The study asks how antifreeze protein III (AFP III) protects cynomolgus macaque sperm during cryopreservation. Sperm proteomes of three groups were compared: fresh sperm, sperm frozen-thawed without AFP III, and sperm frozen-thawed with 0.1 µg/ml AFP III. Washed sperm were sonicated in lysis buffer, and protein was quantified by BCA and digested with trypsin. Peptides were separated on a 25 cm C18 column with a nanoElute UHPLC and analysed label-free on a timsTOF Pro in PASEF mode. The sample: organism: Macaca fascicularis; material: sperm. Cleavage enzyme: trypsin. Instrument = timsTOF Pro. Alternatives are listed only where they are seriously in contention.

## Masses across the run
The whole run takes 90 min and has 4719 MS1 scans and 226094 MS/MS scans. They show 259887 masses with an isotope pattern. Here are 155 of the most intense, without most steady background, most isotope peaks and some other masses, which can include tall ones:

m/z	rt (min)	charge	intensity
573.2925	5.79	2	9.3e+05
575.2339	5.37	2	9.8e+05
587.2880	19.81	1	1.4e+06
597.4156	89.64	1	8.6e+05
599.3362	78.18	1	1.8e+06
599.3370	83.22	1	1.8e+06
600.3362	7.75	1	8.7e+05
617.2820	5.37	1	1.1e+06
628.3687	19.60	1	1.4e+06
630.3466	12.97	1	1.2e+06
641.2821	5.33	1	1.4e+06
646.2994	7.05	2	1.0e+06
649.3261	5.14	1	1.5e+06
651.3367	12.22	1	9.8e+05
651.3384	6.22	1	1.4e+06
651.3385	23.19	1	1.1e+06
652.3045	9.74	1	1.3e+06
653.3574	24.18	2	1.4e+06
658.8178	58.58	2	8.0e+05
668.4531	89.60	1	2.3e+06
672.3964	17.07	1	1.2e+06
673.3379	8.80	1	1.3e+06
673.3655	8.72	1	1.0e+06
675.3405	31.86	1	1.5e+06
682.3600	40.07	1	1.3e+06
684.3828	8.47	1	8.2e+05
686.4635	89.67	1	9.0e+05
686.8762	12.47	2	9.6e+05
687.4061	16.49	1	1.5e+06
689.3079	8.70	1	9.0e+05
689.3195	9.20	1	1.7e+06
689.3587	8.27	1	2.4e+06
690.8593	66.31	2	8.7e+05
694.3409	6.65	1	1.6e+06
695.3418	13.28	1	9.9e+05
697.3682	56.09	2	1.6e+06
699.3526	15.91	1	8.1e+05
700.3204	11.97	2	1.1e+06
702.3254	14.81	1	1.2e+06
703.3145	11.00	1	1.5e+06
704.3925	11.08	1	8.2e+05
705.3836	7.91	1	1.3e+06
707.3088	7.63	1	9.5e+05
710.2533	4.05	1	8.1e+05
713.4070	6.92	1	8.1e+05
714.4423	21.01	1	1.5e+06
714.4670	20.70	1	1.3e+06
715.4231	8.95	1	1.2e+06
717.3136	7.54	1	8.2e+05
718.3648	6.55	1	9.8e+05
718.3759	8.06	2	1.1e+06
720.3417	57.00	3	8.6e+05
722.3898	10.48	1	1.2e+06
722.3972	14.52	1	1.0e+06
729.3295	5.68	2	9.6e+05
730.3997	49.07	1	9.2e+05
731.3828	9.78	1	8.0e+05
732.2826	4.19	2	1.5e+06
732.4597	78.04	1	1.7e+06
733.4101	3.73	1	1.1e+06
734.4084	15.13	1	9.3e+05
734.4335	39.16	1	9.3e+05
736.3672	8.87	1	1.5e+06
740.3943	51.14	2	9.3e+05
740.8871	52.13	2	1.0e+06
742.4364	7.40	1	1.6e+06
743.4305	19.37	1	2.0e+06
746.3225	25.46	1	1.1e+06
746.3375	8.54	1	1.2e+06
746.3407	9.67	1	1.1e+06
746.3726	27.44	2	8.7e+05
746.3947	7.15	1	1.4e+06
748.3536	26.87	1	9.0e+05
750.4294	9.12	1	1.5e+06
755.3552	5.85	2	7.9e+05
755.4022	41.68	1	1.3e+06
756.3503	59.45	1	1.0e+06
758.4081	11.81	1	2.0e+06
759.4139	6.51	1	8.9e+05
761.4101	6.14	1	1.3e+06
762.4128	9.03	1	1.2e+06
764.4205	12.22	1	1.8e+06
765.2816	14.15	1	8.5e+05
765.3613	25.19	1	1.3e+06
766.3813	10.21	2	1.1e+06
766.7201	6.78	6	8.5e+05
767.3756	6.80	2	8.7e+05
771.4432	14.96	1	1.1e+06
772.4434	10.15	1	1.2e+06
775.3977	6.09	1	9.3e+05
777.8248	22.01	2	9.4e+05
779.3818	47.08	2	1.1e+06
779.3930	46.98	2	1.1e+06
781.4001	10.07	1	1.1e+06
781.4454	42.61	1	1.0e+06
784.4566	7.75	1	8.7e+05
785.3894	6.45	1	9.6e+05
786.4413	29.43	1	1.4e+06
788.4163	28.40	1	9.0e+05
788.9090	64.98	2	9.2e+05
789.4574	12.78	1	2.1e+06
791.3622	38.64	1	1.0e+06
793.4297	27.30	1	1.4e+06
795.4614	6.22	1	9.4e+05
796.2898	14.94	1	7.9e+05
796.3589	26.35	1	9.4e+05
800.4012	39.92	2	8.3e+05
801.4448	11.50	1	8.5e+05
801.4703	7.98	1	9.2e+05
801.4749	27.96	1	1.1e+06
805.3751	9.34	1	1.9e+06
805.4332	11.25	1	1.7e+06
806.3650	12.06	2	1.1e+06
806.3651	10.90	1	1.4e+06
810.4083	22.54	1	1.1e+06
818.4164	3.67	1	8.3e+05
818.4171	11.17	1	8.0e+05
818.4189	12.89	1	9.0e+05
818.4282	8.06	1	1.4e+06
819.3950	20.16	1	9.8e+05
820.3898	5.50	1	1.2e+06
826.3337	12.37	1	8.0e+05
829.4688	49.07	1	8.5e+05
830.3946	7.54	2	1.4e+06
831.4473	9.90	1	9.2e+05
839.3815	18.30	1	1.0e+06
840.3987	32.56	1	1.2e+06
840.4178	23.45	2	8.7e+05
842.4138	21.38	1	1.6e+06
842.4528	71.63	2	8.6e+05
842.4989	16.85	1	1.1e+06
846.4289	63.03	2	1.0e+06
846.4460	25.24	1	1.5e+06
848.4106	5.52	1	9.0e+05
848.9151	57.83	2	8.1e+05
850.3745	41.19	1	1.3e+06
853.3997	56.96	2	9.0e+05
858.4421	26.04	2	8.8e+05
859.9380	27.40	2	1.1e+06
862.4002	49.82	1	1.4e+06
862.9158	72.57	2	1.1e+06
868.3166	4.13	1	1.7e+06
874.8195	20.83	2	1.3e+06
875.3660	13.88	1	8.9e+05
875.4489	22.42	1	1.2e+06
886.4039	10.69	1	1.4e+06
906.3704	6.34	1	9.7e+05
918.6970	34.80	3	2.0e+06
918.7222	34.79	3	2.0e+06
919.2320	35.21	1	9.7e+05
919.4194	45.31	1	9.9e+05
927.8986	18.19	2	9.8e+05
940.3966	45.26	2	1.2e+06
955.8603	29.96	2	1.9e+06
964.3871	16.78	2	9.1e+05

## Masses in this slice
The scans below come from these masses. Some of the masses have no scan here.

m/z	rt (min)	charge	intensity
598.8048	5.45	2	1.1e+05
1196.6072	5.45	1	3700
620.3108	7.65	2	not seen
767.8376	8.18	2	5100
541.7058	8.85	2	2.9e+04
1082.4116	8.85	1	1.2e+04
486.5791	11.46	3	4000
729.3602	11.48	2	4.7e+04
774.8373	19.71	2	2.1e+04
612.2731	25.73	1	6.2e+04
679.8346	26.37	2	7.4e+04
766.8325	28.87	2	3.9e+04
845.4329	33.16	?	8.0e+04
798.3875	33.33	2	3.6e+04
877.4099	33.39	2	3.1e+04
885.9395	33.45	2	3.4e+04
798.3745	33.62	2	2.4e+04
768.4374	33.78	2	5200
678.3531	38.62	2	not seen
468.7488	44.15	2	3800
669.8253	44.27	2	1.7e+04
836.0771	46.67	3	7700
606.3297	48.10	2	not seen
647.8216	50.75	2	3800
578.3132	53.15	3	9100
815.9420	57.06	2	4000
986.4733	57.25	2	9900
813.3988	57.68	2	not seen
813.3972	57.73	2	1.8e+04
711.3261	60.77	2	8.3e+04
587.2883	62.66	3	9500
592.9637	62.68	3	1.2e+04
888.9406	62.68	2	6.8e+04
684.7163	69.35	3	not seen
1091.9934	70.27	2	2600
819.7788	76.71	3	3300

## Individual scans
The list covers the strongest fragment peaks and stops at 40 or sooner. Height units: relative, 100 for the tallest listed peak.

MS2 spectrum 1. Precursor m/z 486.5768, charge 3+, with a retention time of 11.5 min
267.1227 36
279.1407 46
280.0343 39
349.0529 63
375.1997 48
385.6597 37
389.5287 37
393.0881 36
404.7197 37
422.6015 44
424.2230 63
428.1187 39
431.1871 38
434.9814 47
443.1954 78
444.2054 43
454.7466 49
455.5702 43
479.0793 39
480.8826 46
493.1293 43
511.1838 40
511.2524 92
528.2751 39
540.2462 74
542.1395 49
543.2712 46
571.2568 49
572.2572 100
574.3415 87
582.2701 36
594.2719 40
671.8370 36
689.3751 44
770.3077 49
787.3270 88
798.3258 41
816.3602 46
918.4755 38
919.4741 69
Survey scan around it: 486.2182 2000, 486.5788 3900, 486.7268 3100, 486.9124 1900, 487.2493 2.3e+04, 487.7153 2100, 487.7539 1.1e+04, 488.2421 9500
Hits: none found

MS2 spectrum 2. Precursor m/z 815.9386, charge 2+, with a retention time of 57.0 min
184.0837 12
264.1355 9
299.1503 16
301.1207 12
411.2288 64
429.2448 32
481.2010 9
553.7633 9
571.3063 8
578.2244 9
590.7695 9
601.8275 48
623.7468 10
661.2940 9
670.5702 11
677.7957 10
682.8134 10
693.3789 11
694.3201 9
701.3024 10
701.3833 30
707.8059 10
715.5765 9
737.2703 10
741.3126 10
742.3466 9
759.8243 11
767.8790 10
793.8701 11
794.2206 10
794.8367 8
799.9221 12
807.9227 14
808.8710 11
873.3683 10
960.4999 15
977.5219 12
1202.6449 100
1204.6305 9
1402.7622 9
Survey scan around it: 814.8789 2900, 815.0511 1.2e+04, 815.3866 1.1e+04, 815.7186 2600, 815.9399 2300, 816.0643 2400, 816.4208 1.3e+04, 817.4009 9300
Hits:
* [+43.0058]-GKSIPQYLGQLDIR - less likely
* GK[+43.0058]SIPQYLGQLDIR - less likely
Peak annotations, taking the likeliest candidate: y10+ 1202.6449; b4-H2O+ 411.2288; y10++ 601.8275; b4+ 429.2448; y6+ 701.3833; y8-NH3+ 960.4999; y8+ 977.5219; y12-NH3++ 693.3789; y12+ 1402.7622

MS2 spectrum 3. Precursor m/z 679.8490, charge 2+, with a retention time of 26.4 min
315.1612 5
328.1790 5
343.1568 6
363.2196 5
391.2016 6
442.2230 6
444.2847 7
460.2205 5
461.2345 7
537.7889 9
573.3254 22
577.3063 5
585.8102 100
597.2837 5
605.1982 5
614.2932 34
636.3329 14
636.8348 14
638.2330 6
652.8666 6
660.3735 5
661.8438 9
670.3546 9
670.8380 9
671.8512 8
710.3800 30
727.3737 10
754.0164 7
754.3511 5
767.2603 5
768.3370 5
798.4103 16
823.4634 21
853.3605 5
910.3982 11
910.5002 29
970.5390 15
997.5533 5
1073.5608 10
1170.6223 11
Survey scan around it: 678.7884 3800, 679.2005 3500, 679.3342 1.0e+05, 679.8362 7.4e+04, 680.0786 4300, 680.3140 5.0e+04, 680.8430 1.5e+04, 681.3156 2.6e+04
Hits:
* STPYSLHEVAVR - almost certain
Peak annotations: y10++ 585.8102; y6+ 710.3800; y8+ 910.5002; y5+ 573.3254; y7+ 823.4634; y11++ iso1 636.8348; y11++ 636.3329; y10+ 1170.6223; y9+ 1073.5608; precursor-H2O++ 670.8380; y4+ 444.2847; internal PYSL 461.2345; y10-NH3++ 577.3063

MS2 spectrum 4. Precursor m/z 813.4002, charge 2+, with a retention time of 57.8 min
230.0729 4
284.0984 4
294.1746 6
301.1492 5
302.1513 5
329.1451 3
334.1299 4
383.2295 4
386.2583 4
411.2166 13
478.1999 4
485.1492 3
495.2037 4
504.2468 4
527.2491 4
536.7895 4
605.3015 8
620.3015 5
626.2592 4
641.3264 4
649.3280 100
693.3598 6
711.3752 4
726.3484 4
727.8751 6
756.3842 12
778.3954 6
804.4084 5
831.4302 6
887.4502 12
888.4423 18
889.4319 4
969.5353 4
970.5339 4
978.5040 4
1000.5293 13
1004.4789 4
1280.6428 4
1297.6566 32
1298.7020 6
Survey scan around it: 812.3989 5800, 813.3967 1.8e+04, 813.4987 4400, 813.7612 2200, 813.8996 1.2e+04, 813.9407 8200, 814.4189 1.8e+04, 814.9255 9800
Hits:
* DGGVPEAIGHWNVFK - highly likely
Peak annotations: y11++ 649.3280; y11+ 1297.6566; y8+ 1000.5293; internal PEAI 411.2166; y7+ 887.4502; internal PEAIGH 605.3015; y5+ 693.3598; y2+ 294.1746; precursor-H2O++ 804.4084; a4+ 301.1492; b3+ 230.0729; internal GHWN 495.2037; y11-NH3+ 1280.6428; b4+ 329.1451

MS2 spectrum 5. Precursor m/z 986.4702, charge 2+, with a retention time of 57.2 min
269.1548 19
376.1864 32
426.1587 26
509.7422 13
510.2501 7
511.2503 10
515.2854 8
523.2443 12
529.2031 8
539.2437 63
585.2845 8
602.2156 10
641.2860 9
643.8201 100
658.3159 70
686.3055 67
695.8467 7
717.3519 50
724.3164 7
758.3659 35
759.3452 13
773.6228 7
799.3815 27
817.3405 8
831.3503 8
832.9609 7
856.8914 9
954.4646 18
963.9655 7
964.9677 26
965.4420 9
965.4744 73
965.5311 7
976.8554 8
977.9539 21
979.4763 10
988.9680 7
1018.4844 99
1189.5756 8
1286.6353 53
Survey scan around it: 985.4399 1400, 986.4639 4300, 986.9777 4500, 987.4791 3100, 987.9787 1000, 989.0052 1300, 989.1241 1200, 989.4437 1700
Hits:
* LFDYFPK[+43.0058]PYPNTEAAR - about even
Peak annotations: y11++ 643.8201; y9+ 1018.4844; a5+ 658.3159; b5+ 686.3055; b4+ 539.2437; y11+ 1286.6353; y12++ 717.3519; y7+ 758.3659; b3+ 376.1864; internal FDY 426.1587; precursor-NH3++ 977.9539; b7+ 954.4646; y9++ 509.7422; a4+ 511.2503; y10+ 1189.5756

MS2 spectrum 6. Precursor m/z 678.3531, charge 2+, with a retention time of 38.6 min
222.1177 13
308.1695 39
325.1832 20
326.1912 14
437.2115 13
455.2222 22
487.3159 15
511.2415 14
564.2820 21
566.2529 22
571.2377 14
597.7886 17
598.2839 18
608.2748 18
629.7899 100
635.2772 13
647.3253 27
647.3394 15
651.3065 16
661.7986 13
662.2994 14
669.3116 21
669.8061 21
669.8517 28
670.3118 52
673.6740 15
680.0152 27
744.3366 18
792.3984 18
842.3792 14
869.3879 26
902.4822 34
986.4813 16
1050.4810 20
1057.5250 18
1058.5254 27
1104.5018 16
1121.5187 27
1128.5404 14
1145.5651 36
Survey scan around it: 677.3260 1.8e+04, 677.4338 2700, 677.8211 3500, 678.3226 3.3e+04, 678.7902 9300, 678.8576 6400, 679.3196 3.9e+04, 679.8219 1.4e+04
Hits:
* PLNEGGTAELLNK - almost certain
Peak annotations: y11+ 1145.5651; y9+ 902.4822; b9+ 869.3879; y11-H2O++ 564.2820; b7+ 669.3116; b3+ 325.1832; b7-H2O+ 651.3065; y4+ 487.3159; y11-NH3+ 1128.5404; b5+ 511.2415

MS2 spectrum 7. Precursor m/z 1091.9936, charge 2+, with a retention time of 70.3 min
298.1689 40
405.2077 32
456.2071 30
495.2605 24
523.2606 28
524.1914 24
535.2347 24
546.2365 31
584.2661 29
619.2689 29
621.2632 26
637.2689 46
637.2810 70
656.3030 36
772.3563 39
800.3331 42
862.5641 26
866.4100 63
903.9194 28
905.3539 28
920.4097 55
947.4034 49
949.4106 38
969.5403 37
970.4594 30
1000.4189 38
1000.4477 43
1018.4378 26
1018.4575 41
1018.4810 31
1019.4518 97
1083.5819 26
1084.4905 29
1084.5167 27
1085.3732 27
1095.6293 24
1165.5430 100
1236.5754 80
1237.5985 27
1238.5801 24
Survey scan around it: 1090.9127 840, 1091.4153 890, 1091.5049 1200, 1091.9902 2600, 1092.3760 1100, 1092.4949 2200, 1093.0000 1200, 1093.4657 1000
Hits:
* YSESGIYFAPMADSLQEFK - highly likely
Peak annotations: y10+ 1165.5430; y11+ 1236.5754; b6+ 637.2810; y7+ 866.4100; y8-NH3+ 920.4097; b8+ 947.4034; b7+ 800.3331; b9-H2O+ 1000.4189; y3-H2O+ 405.2077; b6-H2O+ 619.2689; b9+ 1018.4378; b5+ 524.1914

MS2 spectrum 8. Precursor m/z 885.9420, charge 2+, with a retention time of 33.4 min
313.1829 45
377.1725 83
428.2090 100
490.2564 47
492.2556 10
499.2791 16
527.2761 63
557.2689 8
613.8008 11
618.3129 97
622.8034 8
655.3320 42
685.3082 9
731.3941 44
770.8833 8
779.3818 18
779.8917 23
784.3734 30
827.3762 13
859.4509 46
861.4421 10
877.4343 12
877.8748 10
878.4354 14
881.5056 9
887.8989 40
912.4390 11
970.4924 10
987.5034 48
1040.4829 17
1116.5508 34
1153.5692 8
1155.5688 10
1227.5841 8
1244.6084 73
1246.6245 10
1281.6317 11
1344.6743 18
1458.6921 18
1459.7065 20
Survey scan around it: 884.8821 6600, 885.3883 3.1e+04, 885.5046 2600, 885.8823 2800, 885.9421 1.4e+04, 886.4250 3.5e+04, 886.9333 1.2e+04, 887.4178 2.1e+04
Hits:
* NVVDVQEQQLQISDR - almost certain
Peak annotations: b4+ 428.2090; y5+ 618.3129; y3+ 377.1725; y10+ 1244.6084; b5+ 527.2761; y8+ 987.5034; y4+ 490.2564; y7+ 859.4509; b3+ 313.1829; y6+ 731.3941; b6+ 655.3320; y9+ 1116.5508; b7+ 784.3734; y12+ iso1 1459.7065; y12+ 1458.6921; y13++ 779.3818; b9+ 1040.4829; a5+ 499.2791; precursor-NH3++ 877.4343; b11+ 1281.6317; b8+ 912.4390; y10-H2O++ 613.8008; y8-NH3+ 970.4924; y10++ 622.8034; b10+ 1153.5692; y10-NH3+ 1227.5841

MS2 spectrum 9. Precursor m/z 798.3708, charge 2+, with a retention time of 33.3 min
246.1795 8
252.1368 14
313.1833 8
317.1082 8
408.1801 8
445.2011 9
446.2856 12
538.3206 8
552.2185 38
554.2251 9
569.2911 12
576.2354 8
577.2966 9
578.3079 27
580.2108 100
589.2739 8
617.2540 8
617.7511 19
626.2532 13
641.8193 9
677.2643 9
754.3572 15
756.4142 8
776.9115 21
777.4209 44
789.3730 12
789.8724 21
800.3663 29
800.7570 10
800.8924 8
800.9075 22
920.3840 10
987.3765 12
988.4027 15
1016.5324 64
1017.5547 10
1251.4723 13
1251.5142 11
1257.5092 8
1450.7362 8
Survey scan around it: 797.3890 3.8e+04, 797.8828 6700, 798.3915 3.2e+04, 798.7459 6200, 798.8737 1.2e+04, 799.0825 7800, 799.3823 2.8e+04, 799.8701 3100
Hits:
* [-18.0106]-EAMEHPYFYTVVK - more likely than not
Peak annotations: b5+ 580.2108; y8+ 1016.5324; a5+ 552.2185; precursor-H2O++ iso1 789.8724; b10++ 626.2532; precursor-H2O++ 789.3730; y10++ 641.8193; y9++ 577.2966; b6+ 677.2643; y6+ 756.4142; y2+ 246.1795; b10-H2O++ 617.2540

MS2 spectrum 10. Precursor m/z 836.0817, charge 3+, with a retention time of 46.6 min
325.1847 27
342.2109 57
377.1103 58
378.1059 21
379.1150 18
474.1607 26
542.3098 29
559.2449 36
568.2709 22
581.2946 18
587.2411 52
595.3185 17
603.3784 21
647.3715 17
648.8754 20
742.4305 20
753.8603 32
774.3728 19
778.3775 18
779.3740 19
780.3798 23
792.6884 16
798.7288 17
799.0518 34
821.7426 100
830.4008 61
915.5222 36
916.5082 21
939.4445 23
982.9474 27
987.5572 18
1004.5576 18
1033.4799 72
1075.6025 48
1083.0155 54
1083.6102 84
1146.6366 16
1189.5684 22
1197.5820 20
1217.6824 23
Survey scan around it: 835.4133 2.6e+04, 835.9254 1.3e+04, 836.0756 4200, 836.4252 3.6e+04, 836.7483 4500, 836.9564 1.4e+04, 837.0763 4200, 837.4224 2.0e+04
Hits:
* IGK[+43.0058]VTSEELHYFVQNHFTSAR - less likely
Peak annotations: y17++ 1033.4799; precursor-NH3+++ 830.4008; b3+ 342.2109; y18++ 1083.0155; y12++ 753.8603; y16++ 982.9474; b3-NH3+ 325.1847; y15++ 939.4445; y10-NH3+ 1189.5684; y19+++ 779.3740; y5+ 581.2946

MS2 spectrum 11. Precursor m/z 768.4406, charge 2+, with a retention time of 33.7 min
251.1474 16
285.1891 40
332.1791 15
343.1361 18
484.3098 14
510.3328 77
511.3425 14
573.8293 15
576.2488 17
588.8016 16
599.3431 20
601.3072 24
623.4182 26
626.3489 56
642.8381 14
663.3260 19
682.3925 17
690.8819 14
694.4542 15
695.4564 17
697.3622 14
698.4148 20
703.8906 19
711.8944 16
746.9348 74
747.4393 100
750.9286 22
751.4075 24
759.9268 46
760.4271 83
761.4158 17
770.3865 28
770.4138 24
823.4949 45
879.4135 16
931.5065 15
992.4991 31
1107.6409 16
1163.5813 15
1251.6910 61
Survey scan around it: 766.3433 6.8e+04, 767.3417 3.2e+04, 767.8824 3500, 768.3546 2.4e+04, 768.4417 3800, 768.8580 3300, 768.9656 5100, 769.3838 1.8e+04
Hits:
* LK[+43.0058]GSGNLEAIHIIK - about even
Peak annotations: precursor-NH3++ iso1 760.4271; y4+ 510.3328; y12+ 1251.6910; y12++ 626.3489; precursor-NH3++ 759.9268; y7+ 823.4949; b2+ 285.1891; y5+ 623.4182; y13++ 711.8944; y10+ 1107.6409; y6+ 694.4542

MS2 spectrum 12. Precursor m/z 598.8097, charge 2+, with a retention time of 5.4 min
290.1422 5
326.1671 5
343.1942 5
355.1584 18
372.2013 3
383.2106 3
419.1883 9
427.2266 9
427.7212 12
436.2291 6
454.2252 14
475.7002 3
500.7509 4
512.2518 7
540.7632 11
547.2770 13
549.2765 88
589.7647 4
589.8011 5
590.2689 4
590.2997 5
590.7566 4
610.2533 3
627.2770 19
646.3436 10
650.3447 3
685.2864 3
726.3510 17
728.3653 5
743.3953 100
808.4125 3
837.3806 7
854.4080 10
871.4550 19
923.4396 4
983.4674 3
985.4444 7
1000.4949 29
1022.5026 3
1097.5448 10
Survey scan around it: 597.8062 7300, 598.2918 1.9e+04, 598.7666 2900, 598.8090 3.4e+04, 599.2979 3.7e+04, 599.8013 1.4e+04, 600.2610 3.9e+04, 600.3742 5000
Hits:
* VPEQPVKEDR - almost certain
Peak annotations: y6+ 743.3953; y9++ 549.2765; y8+ 1000.4949; y7+ 871.4550; internal PEQ 355.1584; b4+ 454.2252; y4+ 547.2770; y7-NH3++ 427.7212; y9-NH3++ 540.7632; y9+ 1097.5448; y5+ 646.3436; y3+ 419.1883; y7-H2O++ 427.2266; y7++ 436.2291; b3+ 326.1671; precursor-NH3++ 590.2997; y2+ 290.1422; precursor-H2O++ 589.8011; y8++ 500.7509; y8-NH3+ 983.4674; b9+ 1022.5026; y6++ 372.2013; b6+ 650.3447

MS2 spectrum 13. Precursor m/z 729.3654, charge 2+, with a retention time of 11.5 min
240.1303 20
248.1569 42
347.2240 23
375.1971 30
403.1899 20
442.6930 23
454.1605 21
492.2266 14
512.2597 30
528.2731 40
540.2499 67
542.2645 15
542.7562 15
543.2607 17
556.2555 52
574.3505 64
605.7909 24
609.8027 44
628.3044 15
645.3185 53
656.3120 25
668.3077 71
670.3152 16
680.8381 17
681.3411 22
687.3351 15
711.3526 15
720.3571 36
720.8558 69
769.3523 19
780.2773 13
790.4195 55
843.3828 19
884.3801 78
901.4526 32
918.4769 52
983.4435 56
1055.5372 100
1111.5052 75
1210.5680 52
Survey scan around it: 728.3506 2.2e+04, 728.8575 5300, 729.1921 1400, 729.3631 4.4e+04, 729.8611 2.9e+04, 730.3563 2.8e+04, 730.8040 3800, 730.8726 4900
Hits:
* PAAYHQTDVQVTK - almost certain
Peak annotations: y9+ 1055.5372; b8+ 884.3801; b10+ 1111.5052; b6+ 668.3077; precursor-NH3++ 720.8558; b5+ 540.2499; y5+ 574.3505; b9+ 983.4435; y7+ 790.4195; y11++ 645.3185; y8+ 918.4769; b11+ 1210.5680; b10++ 556.2555; y10++ 609.8027; y2+ 248.1569; y9++ 528.2731; precursor-H2O++ 720.3571; y8-NH3+ 901.4526; a4+ 375.1971; b12++ 656.3120; b11++ 605.7909; b8++ 442.6930; y3+ 347.2240; y12++ iso1 681.3411; b3+ 240.1303; b4+ 403.1899; b7+ 769.3523; y12++ 680.8381; b9++ 492.2266

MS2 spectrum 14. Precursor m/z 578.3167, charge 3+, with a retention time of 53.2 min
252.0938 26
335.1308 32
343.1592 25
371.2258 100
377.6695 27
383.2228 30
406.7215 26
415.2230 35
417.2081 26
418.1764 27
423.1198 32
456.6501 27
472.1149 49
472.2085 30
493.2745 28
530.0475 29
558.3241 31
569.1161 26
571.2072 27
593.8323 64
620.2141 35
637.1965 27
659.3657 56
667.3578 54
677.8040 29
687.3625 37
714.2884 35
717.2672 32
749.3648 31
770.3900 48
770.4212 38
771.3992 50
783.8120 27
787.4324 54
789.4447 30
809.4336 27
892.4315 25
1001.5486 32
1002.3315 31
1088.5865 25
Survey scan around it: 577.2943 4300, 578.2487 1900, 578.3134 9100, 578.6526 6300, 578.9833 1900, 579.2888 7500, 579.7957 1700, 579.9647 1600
Hits:
* VTLSFPSTLQTGTGT[-18.0106]LK - less likely
* VTLSFPSTLQTGT[-18.0106]GTLK - less likely
Peak annotations, taking the likeliest candidate: y7+ 659.3657; y8+ 787.4324; y8-NH3+ 770.3900; y10+ 1001.5486; y6+ 558.3241; b4-H2O+ 383.2228; y11+ 1088.5865

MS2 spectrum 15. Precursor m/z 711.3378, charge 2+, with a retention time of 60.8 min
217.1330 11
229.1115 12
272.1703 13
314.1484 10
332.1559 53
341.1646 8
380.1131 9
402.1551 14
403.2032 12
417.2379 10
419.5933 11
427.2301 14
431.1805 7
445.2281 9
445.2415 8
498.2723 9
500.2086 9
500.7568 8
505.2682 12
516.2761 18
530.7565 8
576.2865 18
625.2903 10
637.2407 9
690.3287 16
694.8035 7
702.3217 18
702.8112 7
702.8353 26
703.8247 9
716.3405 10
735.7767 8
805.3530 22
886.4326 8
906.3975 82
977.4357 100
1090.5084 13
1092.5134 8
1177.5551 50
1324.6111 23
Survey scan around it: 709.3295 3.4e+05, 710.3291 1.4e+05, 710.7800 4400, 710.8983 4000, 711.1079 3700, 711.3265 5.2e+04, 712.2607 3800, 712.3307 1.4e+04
Hits:
* ISPDYRNMIGQGA - highly likely
Peak annotations: b8+ 977.4357; y4+ 332.1559; precursor-NH3++ 702.8353; y6+ 576.2865; y7+ 690.3287; y4-H2O+ 314.1484; y5+ 445.2415

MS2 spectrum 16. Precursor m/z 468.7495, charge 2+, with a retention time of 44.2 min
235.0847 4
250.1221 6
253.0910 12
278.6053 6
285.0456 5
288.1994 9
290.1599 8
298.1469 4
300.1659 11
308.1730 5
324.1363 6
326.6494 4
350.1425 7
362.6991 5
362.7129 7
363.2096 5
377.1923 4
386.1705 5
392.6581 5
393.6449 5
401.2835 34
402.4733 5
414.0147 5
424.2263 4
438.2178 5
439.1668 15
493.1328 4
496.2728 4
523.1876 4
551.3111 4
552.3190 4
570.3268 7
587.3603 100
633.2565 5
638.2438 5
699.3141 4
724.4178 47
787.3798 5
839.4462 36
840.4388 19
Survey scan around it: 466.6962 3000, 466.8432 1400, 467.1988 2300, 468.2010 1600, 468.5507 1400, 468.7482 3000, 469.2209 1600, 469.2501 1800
Hits:
* PDHWILR - almost certain
Peak annotations: y4+ 587.3603; y5+ 724.4178; y6+ 839.4462; y3+ 401.2835; internal DHW 439.1668; internal DH 253.0910; internal WI 300.1659; y2+ 288.1994; y5++ 362.7129; b3+ 350.1425

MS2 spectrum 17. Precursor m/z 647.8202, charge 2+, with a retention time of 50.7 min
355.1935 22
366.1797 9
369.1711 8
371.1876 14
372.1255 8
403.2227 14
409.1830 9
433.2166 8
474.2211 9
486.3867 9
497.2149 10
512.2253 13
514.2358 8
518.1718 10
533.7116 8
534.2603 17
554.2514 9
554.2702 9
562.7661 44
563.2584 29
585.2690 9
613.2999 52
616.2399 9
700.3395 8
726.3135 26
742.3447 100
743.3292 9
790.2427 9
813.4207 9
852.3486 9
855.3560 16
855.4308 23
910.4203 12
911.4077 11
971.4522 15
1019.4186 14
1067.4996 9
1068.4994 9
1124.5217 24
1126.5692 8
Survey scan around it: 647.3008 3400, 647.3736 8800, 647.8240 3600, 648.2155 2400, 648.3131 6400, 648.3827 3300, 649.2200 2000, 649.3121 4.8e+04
Hits:
* VAGPDLEYFQR - almost certain
Peak annotations: y5+ 742.3447; y4+ 613.2999; y9++ 562.7661; y9+ 1124.5217; y6+ 855.4308; y8++ 534.2603; y9-NH3++ 554.2514; y8+ iso1 1068.4994; y8+ 1067.4996; y3-NH3+ 433.2166

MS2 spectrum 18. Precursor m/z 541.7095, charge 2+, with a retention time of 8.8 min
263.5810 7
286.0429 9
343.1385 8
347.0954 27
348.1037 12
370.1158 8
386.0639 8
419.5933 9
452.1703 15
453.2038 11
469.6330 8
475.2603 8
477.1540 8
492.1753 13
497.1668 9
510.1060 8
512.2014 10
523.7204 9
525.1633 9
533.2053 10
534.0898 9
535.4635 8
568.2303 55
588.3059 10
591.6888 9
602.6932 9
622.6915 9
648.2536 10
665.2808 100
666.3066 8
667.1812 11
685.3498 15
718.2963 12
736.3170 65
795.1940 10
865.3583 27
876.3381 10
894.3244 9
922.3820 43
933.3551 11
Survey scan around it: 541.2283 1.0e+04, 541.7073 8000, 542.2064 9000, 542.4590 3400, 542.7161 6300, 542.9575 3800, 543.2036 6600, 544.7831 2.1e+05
Hits:
* C[+57.0215]GEAPDYDR - almost certain
Peak annotations: y5+ 665.2808; y6+ 736.3170; y4+ 568.2303; y8+ 922.3820; y7+ 865.3583; b3+ 347.0954; y3+ 453.2038; y5-NH3+ 648.2536

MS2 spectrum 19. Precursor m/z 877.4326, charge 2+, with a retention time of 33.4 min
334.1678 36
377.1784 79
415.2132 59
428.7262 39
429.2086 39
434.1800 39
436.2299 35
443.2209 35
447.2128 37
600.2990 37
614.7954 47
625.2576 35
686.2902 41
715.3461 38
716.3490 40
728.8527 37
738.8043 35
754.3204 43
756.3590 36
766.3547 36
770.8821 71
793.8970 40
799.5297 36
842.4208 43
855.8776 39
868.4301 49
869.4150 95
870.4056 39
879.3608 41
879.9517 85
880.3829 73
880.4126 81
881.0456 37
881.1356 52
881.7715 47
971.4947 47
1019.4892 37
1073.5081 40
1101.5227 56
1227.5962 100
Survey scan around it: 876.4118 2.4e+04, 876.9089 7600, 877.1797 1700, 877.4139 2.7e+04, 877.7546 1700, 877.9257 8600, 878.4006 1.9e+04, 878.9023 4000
Hits: unassigned

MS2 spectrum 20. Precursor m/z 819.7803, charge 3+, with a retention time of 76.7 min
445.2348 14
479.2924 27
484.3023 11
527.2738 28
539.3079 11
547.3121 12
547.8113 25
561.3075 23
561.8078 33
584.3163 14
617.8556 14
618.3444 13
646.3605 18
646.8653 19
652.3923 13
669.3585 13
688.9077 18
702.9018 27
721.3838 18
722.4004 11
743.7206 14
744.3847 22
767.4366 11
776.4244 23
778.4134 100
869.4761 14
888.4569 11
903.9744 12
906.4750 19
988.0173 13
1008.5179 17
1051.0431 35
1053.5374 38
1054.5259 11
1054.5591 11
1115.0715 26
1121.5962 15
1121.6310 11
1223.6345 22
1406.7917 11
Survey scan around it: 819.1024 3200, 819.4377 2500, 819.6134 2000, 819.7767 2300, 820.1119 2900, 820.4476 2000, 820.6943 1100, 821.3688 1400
Hits:
* LIKEPAPDSGLLGLFQGQNPLLH - highly likely
Peak annotations: y7+ 778.4134; y9+ 1053.5374; y9++ 527.2738; y4+ 479.2924; b14++ 702.9018; b11++ 561.3075; b15++ 776.4244; y11+ 1223.6345; b13++ iso1 646.8653; y8+ 906.4750; y6+ 721.3838; b13++ 646.3605; b10+ 1008.5179; b11+ 1121.5962; b12++ 617.8556; b6+ 652.3923; b4+ 484.3023; b15-H2O++ 767.4366

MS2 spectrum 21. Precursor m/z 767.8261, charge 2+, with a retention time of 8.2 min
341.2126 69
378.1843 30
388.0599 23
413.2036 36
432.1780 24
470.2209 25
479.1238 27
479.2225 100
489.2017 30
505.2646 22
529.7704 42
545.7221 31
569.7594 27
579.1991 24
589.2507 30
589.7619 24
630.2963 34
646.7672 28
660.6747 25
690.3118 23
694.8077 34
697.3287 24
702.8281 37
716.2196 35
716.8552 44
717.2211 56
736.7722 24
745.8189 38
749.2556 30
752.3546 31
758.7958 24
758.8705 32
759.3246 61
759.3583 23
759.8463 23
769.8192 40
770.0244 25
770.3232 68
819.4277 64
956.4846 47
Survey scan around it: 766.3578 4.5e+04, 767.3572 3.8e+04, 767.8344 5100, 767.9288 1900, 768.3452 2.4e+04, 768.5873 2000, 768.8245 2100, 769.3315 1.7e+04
Hits:
* DC[+57.0215]SDTHVQLTC[+57.0215]AK - more likely than not
Peak annotations: y4+ 479.2225; internal VQL 341.2126; y7+ 819.4277; y8+ 956.4846; b6+ 716.2196; y11++ 630.2963

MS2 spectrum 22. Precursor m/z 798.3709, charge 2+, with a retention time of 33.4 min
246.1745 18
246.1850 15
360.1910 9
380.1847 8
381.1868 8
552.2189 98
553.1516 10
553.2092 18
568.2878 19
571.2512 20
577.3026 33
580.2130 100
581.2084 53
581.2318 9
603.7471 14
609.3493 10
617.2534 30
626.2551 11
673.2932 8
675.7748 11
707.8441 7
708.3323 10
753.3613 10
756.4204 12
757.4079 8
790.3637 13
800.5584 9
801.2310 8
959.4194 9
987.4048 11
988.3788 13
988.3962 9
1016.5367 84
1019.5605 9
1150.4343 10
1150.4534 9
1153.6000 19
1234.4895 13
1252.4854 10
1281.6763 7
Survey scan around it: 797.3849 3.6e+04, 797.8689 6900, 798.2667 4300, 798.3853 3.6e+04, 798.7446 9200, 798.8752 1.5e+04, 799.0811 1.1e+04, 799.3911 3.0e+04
Hits:
* [-18.0106]-EAMEHPYFYTVVK - more likely than not
Peak annotations: b5+ 580.2130; a5+ 552.2189; y8+ 1016.5367; y9++ 577.3026; b10-H2O++ 617.2534; internal PYFY 571.2512; y9+ 1153.6000; y9-H2O++ 568.2878; y2+ 246.1850; y6+ 756.4204; b8+ 987.4048; b10++ 626.2551; y5+ 609.3493; b9+ 1150.4534

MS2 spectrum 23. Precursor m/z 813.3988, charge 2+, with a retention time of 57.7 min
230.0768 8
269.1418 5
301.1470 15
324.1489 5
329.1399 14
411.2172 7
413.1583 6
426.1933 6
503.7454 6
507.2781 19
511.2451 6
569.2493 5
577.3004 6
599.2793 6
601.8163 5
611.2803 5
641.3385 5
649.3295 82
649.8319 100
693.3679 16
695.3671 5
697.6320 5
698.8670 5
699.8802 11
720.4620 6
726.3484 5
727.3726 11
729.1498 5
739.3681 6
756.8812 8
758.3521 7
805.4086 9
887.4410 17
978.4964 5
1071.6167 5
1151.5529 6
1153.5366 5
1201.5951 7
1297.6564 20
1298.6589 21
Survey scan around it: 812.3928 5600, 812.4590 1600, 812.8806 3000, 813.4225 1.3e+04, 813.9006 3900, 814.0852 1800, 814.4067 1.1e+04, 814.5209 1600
The same precursor as scan 4 and at about the same time. The peaks in common include scan 4's b3+, b4+, y5+, y7+, y11+ and y11++.
Hits:
* DGGVPEAIGHWNVFK - highly likely
Peak annotations: y11++ iso1 649.8319; y11++ 649.3295; y11+ iso1 1298.6589; y11+ 1297.6564; y4+ 507.2781; y7+ 887.4410; y5+ 693.3679; a4+ 301.1470; b4+ 329.1399; y13++ 727.3726; b3+ 230.0768; internal PEAI 411.2172; b5+ 426.1933; b8+ 739.3681; y12++ 698.8670

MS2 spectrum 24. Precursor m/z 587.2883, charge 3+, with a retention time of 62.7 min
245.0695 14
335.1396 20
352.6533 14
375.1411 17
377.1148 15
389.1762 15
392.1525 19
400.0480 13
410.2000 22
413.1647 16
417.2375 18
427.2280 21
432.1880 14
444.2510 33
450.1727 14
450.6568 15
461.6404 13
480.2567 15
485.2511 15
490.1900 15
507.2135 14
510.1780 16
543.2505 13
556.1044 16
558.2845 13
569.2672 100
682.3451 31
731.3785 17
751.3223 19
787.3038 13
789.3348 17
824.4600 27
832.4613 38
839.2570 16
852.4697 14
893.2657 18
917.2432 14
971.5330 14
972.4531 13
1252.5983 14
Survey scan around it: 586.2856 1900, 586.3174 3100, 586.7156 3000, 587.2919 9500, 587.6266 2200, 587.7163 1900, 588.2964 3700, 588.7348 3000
Hits: no reliable match

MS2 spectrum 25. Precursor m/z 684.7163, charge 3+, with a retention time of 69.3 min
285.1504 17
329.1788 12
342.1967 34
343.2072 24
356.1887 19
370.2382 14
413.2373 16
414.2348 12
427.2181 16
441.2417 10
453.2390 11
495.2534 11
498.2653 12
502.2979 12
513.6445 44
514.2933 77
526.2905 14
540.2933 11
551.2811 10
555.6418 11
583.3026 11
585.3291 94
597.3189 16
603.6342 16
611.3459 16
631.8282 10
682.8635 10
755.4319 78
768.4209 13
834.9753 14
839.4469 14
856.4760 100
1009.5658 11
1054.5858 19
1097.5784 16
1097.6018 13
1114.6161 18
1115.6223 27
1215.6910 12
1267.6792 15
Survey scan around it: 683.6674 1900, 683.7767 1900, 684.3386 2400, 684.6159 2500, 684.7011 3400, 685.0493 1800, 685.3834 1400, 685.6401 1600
Hits:
* DLLAGGVAAAVSK[+43.0058]TAVAPIER - about even
Peak annotations: y8+ 856.4760; y5+ 585.3291; y7+ 755.4319; y4+ 514.2933; b3+ 342.1967; y10+ 1114.6161; internal AGGV 285.1504; b4+ 413.2373; y12-NH3+ 1267.6792; b10+ 839.4469; y10-NH3+ 1097.6018; b9+ 768.4209; internal AAVS 329.1788; y9-H2O+ 1009.5658

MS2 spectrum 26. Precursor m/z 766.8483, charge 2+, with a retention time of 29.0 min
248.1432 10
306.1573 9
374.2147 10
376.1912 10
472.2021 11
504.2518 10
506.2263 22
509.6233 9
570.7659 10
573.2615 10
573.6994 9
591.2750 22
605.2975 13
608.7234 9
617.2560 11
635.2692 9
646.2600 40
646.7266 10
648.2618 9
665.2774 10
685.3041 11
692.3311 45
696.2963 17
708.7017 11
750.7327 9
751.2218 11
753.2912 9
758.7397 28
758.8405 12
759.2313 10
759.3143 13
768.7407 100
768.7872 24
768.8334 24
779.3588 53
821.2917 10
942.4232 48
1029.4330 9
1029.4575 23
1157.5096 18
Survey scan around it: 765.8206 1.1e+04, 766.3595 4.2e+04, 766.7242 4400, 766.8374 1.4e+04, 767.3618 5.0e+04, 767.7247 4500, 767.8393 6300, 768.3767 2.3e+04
Hits:
* FVEQSYSSVAEMR - almost certain
Peak annotations: y7+ 779.3588; y8+ 942.4232; y6+ 692.3311; y9+ 1029.4575; y9-H2O++ 506.2263; b5+ 591.2750; y10+ 1157.5096; y5+ 605.2975; b5-H2O+ 573.2615; b4+ 504.2518; b3+ 376.1912; y11-NH3++ 635.2692; y2+ 306.1573

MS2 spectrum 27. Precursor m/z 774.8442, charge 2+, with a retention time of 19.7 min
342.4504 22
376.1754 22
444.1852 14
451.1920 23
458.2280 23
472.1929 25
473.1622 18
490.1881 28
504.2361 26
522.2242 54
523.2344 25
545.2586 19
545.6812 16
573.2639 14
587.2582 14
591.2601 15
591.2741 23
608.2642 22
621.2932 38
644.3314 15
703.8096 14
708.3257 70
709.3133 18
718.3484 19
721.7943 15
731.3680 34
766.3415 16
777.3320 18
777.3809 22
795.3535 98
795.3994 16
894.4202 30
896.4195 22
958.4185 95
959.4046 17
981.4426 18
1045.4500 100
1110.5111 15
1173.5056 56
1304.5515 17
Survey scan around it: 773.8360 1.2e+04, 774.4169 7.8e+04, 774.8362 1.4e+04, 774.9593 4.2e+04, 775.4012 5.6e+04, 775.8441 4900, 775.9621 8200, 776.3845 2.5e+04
Relative to scan 26, the neutral mass is about 15.99 Da heavier. Recurring here: scan 26's b5+. Shifted by that mass: that scan's y5+ to 621.2932, y6+ to 708.3257, y7+ to 795.3535, y8+ to 958.4185, y9+ to 1045.4500.
Hits:
* FVEQSYSSVAEM[+15.9949]R - almost certain
Peak annotations: y9+ 1045.4500; y7+ 795.3535; y8+ 958.4185; y6+ 708.3257; y10+ 1173.5056; y4+ 522.2242; y5+ 621.2932; y8-CH4SO+ 894.4202; b4+ 504.2361; y9++ 523.2344; y3+ 451.1920; b5+ 591.2741; y4-CH4SO+ 458.2280; b3+ 376.1754; precursor-NH3++ 766.3415; y6-CH4SO+ 644.3314; b5-H2O+ 573.2639; y10++ 587.2582

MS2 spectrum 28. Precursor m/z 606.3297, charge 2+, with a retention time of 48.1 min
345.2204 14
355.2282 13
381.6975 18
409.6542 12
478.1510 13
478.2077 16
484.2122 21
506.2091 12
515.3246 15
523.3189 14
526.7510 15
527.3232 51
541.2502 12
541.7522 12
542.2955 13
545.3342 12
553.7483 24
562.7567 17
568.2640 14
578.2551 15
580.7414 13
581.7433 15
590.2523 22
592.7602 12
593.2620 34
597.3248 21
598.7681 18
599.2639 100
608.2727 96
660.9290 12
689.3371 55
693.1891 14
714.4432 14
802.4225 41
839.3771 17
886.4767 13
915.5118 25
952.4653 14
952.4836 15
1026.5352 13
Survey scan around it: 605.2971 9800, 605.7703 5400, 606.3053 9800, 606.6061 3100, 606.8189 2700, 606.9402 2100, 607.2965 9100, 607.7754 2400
Hits:
* PAQLLDAEGAVK - about even
Peak annotations: y7+ 689.3371; y8+ 802.4225; y9+ 915.5118; precursor-H2O++ 597.3248; b5+ 523.3189; y10-NH3+ 1026.5352

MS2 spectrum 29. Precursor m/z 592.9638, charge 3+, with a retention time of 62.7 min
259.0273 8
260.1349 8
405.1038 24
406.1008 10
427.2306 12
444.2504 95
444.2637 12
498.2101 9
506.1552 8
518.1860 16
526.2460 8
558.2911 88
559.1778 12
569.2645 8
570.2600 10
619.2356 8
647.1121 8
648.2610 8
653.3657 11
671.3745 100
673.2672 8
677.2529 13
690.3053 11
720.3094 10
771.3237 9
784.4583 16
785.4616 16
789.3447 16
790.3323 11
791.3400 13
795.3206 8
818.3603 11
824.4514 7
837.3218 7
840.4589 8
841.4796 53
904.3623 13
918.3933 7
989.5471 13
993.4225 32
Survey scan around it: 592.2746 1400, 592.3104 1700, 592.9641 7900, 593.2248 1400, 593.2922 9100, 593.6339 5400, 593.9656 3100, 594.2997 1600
Hits:
* AVTC[+57.0215]DELFGIINPATR - highly likely
Peak annotations: y6+ 671.3745; y4+ 444.2504; y5+ 558.2911; y8+ 841.4796; b9+ 993.4225; internal C[+57.0215]DE 405.1038; internal C[+57.0215]DEL 518.1860; y7+ 784.4583; y6-H2O+ 653.3657; b7-H2O+ 771.3237; y8-NH3+ 824.4514; b8-H2O+ 918.3933

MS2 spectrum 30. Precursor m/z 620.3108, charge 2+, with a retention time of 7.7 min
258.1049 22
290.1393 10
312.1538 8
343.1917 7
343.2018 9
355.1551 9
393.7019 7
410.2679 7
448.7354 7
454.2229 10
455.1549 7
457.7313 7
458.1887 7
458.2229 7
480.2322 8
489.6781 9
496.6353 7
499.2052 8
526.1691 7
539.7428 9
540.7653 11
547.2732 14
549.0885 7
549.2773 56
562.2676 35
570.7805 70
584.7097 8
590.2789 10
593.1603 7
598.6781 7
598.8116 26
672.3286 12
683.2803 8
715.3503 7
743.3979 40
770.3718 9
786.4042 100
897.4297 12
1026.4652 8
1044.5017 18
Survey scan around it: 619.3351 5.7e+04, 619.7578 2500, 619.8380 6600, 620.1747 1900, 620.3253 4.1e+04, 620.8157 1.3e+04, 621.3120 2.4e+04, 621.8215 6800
Hits:
* VPEQPVK[+43.0058]EDR - less likely
Peak annotations: y6+ 786.4042; y9++ 570.7805; y9-NH3++ 562.2676; internal EQ 258.1049; y5-NH3+ 672.3286; y7-NH3+ 897.4297; b4+ 454.2229; y2+ 290.1393; y4+ 590.2789; internal PEQ 355.1551; y8-NH3+ 1026.4652; y6++ 393.7019; y7++ 457.7313

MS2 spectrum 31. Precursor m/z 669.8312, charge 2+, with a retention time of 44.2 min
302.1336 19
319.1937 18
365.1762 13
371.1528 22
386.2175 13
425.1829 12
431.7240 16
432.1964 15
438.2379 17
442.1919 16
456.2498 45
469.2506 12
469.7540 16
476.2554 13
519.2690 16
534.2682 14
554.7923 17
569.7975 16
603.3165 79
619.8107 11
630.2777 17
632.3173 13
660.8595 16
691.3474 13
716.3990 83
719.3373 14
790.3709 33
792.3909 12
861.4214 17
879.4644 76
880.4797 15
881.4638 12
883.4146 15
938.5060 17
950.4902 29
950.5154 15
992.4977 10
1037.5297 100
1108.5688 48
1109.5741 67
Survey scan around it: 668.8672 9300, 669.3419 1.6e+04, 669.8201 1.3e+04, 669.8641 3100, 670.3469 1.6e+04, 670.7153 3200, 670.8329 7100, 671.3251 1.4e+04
Hits:
* TEASAYLFHATK - almost certain
Peak annotations: y9+ 1037.5297; y6+ 716.3990; y5+ 603.3165; y7+ 879.4644; y10+ 1108.5688; y4+ 456.2498; b4-H2O+ 371.1528; b3+ 302.1336; y3+ 319.1937; y4-H2O+ 438.2379; y10++ 554.7923; b5-H2O+ 442.1919; y9++ 519.2690; y7-NH3++ 431.7240; y8+ 950.5154; b8+ 883.4146; internal LFHA 469.2506

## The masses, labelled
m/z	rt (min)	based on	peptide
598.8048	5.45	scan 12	VPEQPVKEDR
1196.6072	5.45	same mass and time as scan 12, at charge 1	VPEQPVKEDR
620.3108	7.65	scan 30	VPEQPVK[+43.0058]EDR (only a guess)
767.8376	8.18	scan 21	DC[+57.0215]SDTHVQLTC[+57.0215]AK (uncertain)
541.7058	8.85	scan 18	C[+57.0215]GEAPDYDR
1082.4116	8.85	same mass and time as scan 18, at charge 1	C[+57.0215]GEAPDYDR
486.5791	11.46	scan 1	not assigned
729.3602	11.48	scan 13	PAAYHQTDVQVTK
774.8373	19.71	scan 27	FVEQSYSSVAEM[+15.9949]R
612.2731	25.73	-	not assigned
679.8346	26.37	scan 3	STPYSLHEVAVR
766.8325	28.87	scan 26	FVEQSYSSVAEMR
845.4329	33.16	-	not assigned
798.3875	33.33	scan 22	[-18.0106]-EAMEHPYFYTVVK (uncertain)
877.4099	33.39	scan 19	not assigned
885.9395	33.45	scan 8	NVVDVQEQQLQISDR
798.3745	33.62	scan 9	[-18.0106]-EAMEHPYFYTVVK (uncertain)
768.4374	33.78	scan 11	LK[+43.0058]GSGNLEAIHIIK (only a guess)
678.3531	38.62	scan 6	PLNEGGTAELLNK
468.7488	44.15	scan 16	PDHWILR
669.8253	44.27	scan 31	TEASAYLFHATK
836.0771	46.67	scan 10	IGK[+43.0058]VTSEELHYFVQNHFTSAR (only a guess)
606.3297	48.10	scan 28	PAQLLDAEGAVK (uncertain)
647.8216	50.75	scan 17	VAGPDLEYFQR
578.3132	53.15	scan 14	VTLSFPSTLQTGTGT[-18.0106]LK (only a guess)
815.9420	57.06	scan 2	[+43.0058]-GKSIPQYLGQLDIR (only a guess)
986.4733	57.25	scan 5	LFDYFPK[+43.0058]PYPNTEAAR (only a guess)
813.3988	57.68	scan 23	DGGVPEAIGHWNVFK
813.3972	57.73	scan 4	DGGVPEAIGHWNVFK
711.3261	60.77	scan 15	ISPDYRNMIGQGA
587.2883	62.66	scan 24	not assigned
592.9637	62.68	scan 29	AVTC[+57.0215]DELFGIINPATR
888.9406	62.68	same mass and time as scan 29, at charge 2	AVTC[+57.0215]DELFGIINPATR
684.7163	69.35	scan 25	DLLAGGVAAAVSK[+43.0058]TAVAPIER (only a guess)
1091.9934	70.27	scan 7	YSESGIYFAPMADSLQEFK
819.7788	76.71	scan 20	LIKEPAPDSGLLGLFQGQNPLLH